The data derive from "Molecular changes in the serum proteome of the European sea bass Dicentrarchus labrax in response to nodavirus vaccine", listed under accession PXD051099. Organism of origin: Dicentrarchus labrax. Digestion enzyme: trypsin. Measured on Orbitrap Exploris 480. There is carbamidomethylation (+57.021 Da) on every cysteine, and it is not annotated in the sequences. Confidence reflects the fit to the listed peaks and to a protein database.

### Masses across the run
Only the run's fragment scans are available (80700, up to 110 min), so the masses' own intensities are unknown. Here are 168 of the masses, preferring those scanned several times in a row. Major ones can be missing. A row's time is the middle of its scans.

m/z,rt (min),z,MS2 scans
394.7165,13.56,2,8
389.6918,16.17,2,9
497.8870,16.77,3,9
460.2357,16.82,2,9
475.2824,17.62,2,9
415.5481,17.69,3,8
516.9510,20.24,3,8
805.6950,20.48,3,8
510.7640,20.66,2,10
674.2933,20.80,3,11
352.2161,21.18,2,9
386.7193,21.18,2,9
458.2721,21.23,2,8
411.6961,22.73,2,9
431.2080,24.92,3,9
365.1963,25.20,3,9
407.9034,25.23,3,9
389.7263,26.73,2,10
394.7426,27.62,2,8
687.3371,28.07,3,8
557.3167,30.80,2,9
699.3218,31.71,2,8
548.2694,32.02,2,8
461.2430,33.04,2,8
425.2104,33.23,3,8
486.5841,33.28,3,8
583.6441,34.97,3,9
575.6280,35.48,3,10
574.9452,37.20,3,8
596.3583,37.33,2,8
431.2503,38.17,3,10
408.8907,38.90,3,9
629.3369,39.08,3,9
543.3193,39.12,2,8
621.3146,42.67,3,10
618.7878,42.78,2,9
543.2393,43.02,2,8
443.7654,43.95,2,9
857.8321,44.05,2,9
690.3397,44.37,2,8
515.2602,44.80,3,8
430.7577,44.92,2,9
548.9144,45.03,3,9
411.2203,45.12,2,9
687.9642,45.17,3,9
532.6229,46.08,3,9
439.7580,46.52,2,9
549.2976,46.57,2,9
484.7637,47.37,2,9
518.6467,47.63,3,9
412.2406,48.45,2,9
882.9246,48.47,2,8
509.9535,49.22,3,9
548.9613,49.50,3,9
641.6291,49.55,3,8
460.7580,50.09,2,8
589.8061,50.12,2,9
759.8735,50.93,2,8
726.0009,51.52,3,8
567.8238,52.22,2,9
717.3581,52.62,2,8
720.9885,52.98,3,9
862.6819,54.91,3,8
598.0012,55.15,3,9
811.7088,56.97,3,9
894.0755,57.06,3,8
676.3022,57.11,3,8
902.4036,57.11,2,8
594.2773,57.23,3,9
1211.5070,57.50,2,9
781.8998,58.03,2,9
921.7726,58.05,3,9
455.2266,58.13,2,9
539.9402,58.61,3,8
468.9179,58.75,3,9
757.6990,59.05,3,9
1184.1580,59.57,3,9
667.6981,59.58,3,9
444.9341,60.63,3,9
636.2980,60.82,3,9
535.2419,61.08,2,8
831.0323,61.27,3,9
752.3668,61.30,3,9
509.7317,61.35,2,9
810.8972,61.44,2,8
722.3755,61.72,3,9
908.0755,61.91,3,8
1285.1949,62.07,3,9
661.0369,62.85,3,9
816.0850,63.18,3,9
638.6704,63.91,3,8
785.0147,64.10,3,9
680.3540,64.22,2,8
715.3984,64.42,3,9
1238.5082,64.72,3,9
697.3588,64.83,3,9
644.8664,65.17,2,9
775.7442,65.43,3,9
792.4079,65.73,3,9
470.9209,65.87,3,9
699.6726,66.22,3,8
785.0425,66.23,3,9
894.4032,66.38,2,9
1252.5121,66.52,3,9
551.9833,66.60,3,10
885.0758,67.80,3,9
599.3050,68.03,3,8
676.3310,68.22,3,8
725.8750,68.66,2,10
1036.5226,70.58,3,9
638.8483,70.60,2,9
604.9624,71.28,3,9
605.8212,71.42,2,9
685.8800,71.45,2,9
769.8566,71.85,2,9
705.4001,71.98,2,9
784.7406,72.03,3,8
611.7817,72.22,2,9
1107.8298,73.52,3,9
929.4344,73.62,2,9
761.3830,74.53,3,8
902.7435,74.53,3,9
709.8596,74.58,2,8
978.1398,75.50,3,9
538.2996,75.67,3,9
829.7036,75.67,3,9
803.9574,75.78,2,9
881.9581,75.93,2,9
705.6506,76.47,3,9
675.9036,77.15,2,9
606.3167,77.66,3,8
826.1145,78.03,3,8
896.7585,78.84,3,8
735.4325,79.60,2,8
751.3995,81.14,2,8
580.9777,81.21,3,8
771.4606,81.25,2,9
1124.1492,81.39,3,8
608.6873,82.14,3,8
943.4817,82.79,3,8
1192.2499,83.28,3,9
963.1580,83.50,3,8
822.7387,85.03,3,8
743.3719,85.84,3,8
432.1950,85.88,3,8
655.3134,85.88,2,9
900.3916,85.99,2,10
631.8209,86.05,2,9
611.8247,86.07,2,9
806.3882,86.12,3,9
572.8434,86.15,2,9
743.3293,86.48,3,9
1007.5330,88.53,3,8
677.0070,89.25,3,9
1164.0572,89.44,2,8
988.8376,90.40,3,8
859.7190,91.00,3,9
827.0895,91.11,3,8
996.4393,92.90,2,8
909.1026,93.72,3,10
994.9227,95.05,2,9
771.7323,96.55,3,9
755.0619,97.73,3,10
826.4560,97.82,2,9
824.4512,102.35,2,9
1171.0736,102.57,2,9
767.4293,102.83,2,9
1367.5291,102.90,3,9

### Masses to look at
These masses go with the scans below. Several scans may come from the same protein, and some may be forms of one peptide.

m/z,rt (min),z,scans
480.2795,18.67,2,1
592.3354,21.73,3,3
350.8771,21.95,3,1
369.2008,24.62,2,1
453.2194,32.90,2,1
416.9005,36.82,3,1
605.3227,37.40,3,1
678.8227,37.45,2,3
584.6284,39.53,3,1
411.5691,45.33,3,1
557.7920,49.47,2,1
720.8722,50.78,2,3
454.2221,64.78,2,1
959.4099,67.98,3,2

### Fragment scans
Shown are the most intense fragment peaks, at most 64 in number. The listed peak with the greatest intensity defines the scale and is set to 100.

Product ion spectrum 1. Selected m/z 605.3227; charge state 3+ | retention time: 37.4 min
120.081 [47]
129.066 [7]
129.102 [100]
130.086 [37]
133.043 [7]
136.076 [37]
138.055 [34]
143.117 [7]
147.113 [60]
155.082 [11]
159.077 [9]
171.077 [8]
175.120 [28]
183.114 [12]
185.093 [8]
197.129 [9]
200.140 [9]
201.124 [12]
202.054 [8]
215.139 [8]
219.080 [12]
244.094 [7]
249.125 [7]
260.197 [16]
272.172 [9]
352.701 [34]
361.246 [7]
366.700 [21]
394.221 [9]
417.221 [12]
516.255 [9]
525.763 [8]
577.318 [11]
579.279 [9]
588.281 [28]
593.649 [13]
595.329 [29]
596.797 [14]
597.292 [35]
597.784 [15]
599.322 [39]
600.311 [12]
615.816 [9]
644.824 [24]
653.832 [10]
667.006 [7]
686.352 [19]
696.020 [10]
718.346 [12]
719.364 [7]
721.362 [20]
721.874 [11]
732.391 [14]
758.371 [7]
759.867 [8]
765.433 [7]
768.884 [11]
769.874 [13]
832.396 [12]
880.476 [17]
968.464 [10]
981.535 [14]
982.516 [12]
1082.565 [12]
Peptide: NGRPIGHTTDGSIFTLK - secure, 99%
Matched peaks: imm F 120.081 | y1-H2O 129.102 | y1-NH3 130.086 | y1 147.113 | internal SI-H2O 183.114 | internal TL-H2O 197.129 | internal SI 201.124 | internal TL 215.139 | internal FT 249.125 | y2 260.197 | y3 361.246 | b7^2+ 366.700 | b8^2+ 417.221 | b10-H2O^2+ 516.255 | b6-H2O 577.318 | b12-H2O^2+ 588.281 | b6 595.329 | b12^2+ 597.292 | prec-H2O^3+ 599.322 | b13-H2O^2+ 644.824 | b13^2+ 653.832 | b14-H2O^2+ 718.346 | b7 732.391 | b15-H2O^2+ 768.884 | y8 880.476 | y9 981.535 | y10 1082.565

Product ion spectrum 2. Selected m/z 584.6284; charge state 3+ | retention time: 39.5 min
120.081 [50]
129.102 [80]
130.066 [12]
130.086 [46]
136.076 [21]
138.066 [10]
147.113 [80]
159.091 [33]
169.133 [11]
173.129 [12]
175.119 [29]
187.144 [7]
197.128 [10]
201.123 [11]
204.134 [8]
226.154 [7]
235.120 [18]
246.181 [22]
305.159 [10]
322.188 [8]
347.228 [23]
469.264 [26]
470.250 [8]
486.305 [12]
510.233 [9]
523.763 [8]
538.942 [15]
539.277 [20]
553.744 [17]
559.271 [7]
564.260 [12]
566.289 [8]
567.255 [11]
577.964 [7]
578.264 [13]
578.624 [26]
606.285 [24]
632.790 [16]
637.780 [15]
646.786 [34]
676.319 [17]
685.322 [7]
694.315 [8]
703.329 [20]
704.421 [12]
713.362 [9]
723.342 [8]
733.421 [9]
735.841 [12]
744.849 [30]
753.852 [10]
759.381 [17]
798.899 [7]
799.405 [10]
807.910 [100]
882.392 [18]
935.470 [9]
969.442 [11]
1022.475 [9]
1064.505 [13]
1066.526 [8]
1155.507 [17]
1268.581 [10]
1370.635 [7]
Peptide: HPVDRDSPDSWITVK - secure, 99%
Matched peaks: y1-H2O 129.102 | y1-NH3 130.086 | y1 147.113 | imm W 159.091 | internal PV-CO 169.133 | internal TV-CO 173.129 | internal PV 197.128 | internal TV 201.123 | b2 235.120 | y2 246.181 | y3 347.228 | b9^2+ 510.233 | y14^3+ 538.942 | y14^3+ isotope 539.277 | b10^2+ 553.744 | prec-H2O^3+ 578.624 | b11-H2O^2+ 637.780 | b11^2+ 646.786 | b12-H2O^2+ 694.315 | b12^2+ 703.329 | y6 733.421 | b13-H2O^2+ 744.849 | b13^2+ 753.852 | y13^2+ 759.381 | y14-H2O^2+ 798.899 | y14-NH3^2+ 799.405 | y14^2+ 807.910

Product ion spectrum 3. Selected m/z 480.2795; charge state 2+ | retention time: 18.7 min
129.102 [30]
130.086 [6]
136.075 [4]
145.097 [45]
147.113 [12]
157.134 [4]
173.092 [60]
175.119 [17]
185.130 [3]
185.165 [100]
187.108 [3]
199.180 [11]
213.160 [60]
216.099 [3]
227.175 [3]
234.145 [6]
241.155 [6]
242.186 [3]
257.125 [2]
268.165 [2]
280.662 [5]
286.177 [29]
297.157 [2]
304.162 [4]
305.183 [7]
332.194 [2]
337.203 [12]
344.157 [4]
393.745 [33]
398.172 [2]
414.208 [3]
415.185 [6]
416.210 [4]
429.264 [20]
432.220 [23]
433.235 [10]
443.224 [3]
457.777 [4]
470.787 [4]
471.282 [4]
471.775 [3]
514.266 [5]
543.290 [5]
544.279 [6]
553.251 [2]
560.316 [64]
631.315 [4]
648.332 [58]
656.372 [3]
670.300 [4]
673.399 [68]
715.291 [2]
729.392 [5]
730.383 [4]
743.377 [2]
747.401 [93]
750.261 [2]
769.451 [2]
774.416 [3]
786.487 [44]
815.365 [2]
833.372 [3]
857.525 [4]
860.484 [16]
Peptide: VLVSQQASK - secure, 99%
Matched peaks: y1-H2O 129.102 | y1-NH3 130.086 | y1 147.113 | a2 185.165 | internal VS 187.108 | b2 213.160 | internal SQ 216.099 | y2 234.145 | internal QQ 257.125 | y3 305.183 | internal SQQ 344.157 | y4-NH3 416.210 | internal VSQQ 443.224 | y5-H2O 543.290 | y6 648.332 | y7-H2O 729.392 | y7 747.401 | y8 860.484
Another precursor seems to contribute: TALLKQER, 2+, precursor 479.79. Ions: b2 173.092 | y1 175.119 | b3 286.177 | y2 304.162 | y3 432.220 | y4 560.316 | y5 673.399 | y6 786.487 | y7 857.525

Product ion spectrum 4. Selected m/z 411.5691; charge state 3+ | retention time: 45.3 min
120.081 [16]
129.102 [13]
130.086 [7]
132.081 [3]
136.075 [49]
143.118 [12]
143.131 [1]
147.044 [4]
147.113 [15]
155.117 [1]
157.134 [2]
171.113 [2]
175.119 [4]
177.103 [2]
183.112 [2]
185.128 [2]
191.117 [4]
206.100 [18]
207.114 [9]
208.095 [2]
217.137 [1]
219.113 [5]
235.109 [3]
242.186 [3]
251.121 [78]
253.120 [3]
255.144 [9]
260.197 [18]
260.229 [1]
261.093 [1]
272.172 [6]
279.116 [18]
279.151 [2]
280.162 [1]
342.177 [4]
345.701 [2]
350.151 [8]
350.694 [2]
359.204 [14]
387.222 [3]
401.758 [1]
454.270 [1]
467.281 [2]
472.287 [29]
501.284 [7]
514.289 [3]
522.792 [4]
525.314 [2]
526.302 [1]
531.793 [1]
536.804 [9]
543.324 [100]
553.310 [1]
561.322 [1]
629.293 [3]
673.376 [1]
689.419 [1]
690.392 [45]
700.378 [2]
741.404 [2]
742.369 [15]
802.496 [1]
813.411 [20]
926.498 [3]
Peptide: GLEMLKAETLK - secure, 99%
Matched peaks: y1-H2O 129.102 | y1-NH3 130.086 | a2 143.118 | y1 147.113 | b2 171.113 | y2-H2O 242.186 | y2 260.197 | y7^2+ 401.758 | y8^2+ 467.281 | y9-H2O^2+ 522.792 | y9^2+ 531.793 | y5-H2O 543.324 | y5 561.322 | y6 689.419 | y7 802.496
Another precursor seems to contribute: MFALSPR, 2+, precursor 411.22. Ions: y1 175.119 | y2 272.172 | b2 279.116 | b3 350.151 | y3 359.204 | y4 472.287 | y6 690.392

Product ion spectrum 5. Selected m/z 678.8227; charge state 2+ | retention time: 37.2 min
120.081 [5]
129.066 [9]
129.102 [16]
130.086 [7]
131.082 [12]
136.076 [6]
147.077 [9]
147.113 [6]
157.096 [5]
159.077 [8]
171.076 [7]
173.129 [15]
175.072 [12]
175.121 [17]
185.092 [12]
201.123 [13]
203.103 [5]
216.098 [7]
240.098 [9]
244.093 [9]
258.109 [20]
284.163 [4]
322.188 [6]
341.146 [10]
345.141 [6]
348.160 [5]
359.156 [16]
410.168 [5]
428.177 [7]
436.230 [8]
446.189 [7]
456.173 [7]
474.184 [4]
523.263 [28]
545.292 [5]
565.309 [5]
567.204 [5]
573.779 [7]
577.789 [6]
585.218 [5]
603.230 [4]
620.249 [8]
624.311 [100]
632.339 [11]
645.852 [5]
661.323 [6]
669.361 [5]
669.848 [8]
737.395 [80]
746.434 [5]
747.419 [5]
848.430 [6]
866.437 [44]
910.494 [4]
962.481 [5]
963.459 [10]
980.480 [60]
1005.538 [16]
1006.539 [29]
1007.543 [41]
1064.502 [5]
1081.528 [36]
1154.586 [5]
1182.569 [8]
Peptide: SSTTNEITSNFR - secure, 99%
Matched peaks: imm F 120.081 | a2 147.077 | b2 175.072 | y1 175.121 | internal TT-H2O 185.092 | internal TT 203.103 | internal TN 216.098 | internal NE 244.093 | b3-H2O 258.109 | y2 322.188 | internal TNE 345.141 | b4-H2O 359.156 | y3 436.230 | internal TTNE 446.189 | b5-NH3 474.184 | y4 523.263 | b6-NH3 603.230 | b6 620.249 | y5 624.311 | y6 737.395 | y7-H2O 848.430 | y7 866.437 | y8-NH3 963.459 | y8 980.480 | y9-NH3 1064.502 | y9 1081.528 | y10 1182.569

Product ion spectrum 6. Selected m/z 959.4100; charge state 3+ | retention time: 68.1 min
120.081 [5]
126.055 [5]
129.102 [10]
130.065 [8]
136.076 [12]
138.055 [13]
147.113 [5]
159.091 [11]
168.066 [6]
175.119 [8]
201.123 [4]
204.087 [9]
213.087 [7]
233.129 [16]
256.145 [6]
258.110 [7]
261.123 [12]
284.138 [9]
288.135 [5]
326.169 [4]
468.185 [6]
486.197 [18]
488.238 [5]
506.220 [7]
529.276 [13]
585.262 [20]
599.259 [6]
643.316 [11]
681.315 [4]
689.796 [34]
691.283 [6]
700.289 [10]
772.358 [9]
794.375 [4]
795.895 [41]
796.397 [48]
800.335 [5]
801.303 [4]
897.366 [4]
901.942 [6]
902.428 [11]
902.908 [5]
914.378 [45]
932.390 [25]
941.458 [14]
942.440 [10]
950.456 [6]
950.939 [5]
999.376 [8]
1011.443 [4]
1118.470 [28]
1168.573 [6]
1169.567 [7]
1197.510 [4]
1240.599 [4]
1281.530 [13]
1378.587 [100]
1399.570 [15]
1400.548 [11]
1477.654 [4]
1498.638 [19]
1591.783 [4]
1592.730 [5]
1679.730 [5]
Peptide: LSCSGHSANPWSDVPYWCENPAGER - secure, 99%
Matched peaks: imm Y 136.076 | imm W 159.091 | y1 175.119 | b2 201.123 | internal PY-CO 233.129 | internal PW-CO 256.145 | internal AGE 258.110 | internal PY 261.123 | internal PW 284.138 | internal PWSD 486.197 | b10^2+ 506.220 | y5 529.276 | b11^2+ 599.259 | y6 643.316 | y11^2+ 689.796 | b13-H2O^2+ 691.283 | b13^2+ 700.289 | y7 772.358 | b8 800.335 | b9 914.378 | y8 932.390 | y9 1118.470 | b11 1197.510 | y10 1281.530 | y11 1378.587 | b13 1399.570 | y12 1477.654 | b14 1498.638

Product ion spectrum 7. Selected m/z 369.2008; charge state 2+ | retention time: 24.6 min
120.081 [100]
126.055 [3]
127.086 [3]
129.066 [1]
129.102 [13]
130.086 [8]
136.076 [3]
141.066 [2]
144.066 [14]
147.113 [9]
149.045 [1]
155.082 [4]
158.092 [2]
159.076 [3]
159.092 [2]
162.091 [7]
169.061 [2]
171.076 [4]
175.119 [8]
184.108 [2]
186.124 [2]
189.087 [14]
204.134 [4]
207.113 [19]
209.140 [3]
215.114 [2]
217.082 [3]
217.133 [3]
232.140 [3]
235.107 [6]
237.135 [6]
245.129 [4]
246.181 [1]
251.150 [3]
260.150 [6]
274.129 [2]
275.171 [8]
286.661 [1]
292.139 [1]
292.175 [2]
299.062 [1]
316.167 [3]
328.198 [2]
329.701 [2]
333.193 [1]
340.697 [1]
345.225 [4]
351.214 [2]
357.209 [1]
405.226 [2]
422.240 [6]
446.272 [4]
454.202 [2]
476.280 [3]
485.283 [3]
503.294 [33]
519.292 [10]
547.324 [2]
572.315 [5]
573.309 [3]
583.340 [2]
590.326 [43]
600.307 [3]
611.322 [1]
Peptide: FSGTLGR - secure, 99%
Matched peaks: imm F 120.081 | internal GT-H2O 141.066 | y1-NH3 158.092 | internal GT 159.076 | y1 175.119 | a2 207.113 | y2-NH3 215.114 | y2 232.140 | b2 235.107 | y6-H2O^2+ 286.661 | y3-NH3 328.198 | y3 345.225 | y4 446.272 | y5-H2O 485.283 | y5 503.294 | y6-H2O 572.315 | y6 590.326

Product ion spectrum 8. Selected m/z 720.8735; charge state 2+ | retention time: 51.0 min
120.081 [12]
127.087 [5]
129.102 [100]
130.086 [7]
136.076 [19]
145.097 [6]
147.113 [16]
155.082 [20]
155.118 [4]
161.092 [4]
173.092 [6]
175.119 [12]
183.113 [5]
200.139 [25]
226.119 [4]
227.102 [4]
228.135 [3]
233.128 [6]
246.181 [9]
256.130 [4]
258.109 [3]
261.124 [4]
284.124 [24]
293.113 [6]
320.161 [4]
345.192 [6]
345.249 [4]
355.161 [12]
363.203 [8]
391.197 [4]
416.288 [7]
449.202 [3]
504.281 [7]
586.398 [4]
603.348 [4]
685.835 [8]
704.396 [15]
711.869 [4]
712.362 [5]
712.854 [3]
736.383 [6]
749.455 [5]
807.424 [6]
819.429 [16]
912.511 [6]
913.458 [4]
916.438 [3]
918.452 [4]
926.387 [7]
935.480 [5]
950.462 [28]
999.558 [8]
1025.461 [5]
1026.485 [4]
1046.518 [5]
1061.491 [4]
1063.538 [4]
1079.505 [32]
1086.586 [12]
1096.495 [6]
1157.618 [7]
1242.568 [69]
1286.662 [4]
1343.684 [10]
Peptide: unidentified

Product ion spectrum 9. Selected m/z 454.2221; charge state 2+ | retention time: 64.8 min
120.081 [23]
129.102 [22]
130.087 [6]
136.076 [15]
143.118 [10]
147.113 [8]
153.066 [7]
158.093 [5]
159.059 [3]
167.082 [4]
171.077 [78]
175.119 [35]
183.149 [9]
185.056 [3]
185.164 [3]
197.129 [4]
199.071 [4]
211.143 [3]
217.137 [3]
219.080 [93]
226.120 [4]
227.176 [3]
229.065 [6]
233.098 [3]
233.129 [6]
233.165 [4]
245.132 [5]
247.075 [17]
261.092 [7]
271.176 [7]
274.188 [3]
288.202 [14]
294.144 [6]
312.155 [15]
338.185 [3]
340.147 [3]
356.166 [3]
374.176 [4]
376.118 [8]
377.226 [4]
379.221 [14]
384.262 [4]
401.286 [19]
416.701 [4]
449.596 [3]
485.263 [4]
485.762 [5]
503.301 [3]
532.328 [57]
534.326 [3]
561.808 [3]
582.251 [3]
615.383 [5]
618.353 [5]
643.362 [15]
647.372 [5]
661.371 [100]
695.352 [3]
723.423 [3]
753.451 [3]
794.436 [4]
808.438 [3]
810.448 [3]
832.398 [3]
Peptide: DMEMLLR - secure, 99%
Matched peaks: y1-NH3 158.093 | y1 175.119 | internal ML-CO 217.137 | a2 219.080 | internal LL 227.176 | b2-H2O 229.065 | internal ME-CO 233.098 | internal ML 245.132 | b2 247.075 | internal ME 261.092 | y2-NH3 271.176 | y2 288.202 | internal EML-H2O 356.166 | internal EML 374.176 | b3 376.118 | y3-NH3 384.262 | y3 401.286 | y4 532.328 | y5-H2O 643.362 | y5 661.371

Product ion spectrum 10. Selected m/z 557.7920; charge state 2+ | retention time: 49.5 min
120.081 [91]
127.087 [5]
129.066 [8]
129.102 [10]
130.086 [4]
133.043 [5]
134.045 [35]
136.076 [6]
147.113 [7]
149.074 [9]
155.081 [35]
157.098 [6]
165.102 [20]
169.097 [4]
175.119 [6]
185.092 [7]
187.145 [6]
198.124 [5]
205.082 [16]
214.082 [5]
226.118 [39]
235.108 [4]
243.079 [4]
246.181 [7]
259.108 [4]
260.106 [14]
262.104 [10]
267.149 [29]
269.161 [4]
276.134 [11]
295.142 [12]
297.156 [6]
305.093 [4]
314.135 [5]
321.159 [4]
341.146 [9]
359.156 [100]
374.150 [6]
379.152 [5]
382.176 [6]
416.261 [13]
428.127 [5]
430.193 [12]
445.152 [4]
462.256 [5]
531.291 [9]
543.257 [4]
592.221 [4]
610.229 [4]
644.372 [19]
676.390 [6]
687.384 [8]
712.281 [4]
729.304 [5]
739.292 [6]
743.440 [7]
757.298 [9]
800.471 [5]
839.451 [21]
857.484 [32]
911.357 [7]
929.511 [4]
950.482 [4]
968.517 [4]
Peptide: FQYTITDVK - secure, 99%
Matched peaks: imm F 120.081 | y1-H2O 129.102 | y1-NH3 130.086 | imm Y 136.076 | y1 147.113 | y2 246.181 | b2-NH3 259.108 | b2 276.134 | y4 462.256 | y6 676.390 | y7 839.451 | y8-NH3 950.482

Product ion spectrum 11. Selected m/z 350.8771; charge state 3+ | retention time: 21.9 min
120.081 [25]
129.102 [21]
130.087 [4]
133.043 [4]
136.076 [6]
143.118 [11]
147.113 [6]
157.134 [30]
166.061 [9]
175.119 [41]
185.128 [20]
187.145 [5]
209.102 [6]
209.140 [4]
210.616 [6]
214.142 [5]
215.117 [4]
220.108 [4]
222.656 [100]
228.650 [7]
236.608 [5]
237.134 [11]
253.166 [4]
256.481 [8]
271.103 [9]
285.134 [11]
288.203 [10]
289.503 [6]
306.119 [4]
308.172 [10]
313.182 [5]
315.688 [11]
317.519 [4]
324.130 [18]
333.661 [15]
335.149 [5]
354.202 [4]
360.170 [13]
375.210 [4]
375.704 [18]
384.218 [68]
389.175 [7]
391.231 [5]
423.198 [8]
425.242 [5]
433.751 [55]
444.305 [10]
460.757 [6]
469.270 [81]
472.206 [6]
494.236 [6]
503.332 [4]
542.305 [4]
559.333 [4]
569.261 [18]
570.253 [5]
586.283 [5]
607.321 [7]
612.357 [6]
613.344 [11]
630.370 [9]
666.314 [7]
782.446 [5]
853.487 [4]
Peptide: LAVHADLRR - secure, 99%
Matched peaks: a2 157.134 | y1 175.119 | b2 185.128 | internal HA 209.102 | internal VH-CO 209.140 | y3-NH3^2+ 214.142 | y3^2+ 222.656 | internal VH 237.134 | y6^3+ 256.481 | y7^3+ 289.503 | internal AVH 308.172 | y8^3+ 313.182 | y5^2+ 315.688 | internal HAD 324.130 | y6-H2O^2+ 375.210 | y6-NH3^2+ 375.704 | y6^2+ 384.218 | internal VHAD 423.198 | y7-NH3^2+ 425.242 | y7^2+ 433.751 | y3 444.305 | y8-NH3^2+ 460.757 | y8^2+ 469.270 | y4-NH3 542.305 | y4 559.333 | b6 607.321 | y5-H2O 612.357 | y5-NH3 613.344 | y5 630.370

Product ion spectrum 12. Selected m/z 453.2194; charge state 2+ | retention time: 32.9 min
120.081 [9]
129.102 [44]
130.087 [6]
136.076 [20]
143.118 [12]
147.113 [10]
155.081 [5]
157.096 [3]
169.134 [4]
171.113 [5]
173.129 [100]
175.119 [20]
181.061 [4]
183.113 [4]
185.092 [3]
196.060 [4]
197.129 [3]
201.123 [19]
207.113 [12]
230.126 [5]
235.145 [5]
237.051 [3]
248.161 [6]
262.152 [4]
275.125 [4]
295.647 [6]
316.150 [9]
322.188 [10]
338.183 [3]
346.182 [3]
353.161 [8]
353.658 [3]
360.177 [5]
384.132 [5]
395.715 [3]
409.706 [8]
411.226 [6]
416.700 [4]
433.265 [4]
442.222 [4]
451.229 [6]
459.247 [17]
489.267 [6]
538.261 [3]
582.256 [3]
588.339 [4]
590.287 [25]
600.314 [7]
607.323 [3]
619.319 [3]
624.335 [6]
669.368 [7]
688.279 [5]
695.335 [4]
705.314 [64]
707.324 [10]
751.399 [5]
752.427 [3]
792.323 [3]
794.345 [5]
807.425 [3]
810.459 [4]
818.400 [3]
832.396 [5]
Peptide: SLDMHFR - secure, 99%
Matched peaks: imm F 120.081 | a2 173.129 | y1 175.119 | b2-H2O 183.113 | b2 201.123 | y4^2+ 295.647 | b3 316.150 | y2 322.188 | y5^2+ 353.161 | internal DMH 384.132 | y6^2+ 409.706 | y3-NH3 442.222 | y3 459.247 | y4 590.287 | y5 705.314 | y6 818.400

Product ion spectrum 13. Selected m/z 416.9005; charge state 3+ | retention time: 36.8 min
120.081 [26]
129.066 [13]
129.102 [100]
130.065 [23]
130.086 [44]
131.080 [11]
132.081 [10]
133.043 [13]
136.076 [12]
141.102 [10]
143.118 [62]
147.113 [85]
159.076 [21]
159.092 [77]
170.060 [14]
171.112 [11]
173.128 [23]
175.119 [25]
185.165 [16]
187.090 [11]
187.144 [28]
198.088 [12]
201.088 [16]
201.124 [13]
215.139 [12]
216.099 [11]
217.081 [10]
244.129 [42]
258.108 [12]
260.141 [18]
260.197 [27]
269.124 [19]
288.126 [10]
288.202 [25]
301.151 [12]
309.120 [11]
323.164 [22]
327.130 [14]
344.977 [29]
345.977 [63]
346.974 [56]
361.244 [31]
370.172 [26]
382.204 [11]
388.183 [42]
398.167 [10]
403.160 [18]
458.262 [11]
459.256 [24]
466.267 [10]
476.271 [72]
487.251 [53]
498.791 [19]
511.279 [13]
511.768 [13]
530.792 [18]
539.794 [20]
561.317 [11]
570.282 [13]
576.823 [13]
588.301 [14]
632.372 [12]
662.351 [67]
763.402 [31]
Relative to scan 4, this peptide measures about 15.99 Da heavier. The peaks in common include scan 4's b2, y1 and y2. Moved by the same mass, divided by the ion's charge: scan 4's y9^2+ to 539.794.
Peptide: GLEM(ox)LKAETLK - secure, 99%
Matched peaks: y1-H2O 129.102 | y1-NH3 130.086 | a2 143.118 | y1 147.113 | b2 171.112 | y2 260.197 | y3 361.244 | y8-H2O^2+ 466.267 | y9-H2O^2+ 530.792 | y9^2+ 539.794

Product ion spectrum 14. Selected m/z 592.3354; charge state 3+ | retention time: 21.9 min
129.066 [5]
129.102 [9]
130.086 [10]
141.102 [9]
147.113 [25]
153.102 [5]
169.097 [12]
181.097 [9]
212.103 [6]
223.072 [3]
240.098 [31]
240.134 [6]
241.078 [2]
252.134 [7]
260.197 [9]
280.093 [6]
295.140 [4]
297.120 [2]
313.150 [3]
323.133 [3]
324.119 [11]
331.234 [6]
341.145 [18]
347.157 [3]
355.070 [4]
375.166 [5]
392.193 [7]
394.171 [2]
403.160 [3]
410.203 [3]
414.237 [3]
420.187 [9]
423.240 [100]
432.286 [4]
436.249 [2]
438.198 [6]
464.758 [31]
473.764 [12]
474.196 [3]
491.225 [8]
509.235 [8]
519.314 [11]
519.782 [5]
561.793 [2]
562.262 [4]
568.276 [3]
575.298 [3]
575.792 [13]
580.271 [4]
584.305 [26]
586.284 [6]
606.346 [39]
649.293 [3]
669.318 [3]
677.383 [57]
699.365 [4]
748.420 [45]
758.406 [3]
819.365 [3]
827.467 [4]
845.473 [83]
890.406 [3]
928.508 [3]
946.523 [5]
Peptide: no peptide assigned

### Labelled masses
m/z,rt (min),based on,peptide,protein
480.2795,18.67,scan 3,VLVSQQASK,Ig-like domain-containing protein (A0A8C4DTG4)
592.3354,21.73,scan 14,unlabelled,-
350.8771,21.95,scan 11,LAVHADLRR,pltp
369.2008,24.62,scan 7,FSGTLGR,pltp
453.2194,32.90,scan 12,SLDMHFR,pltp
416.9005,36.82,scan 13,GLEM(ox)LKAETLK,pltp
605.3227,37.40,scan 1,NGRPIGHTTDGSIFTLK,Ig-like domain-containing protein (A0A8C4DTG4)
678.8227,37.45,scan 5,SSTTNEITSNFR,Ig-like domain-containing protein (A0A8C4DTG4)
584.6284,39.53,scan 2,HPVDRDSPDSWITVK,Ig-like domain-containing protein (A0A8C4DTG4)
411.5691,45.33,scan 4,GLEMLKAETLK,pltp
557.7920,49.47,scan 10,FQYTITDVK,pltp
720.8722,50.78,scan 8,unlabelled,-
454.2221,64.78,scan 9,DMEMLLR,pltp
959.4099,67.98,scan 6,LSCSGHSANPWSDVPYWCENPAGER,Ig-like domain-containing protein (A0A8C4DTG4)

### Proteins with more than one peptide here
- Scans 1, 2, 3, 5 and 6: 5 peptides of Ig-like domain-containing protein (A0A8C4DTG4). These scans cover residues 137-145, 247-271, 307-318, 324-340 and 354-368 of its 384 residues.
- Scans 4, 7, 9, 10, 11, 12 and 13: 6 peptides of Phospholipid transfer protein (pltp, A0A8P4GRQ5). These scans cover residues 40-50, 71-79, 167-173, 239-245, 308-314 and 394-402 of its 493 residues.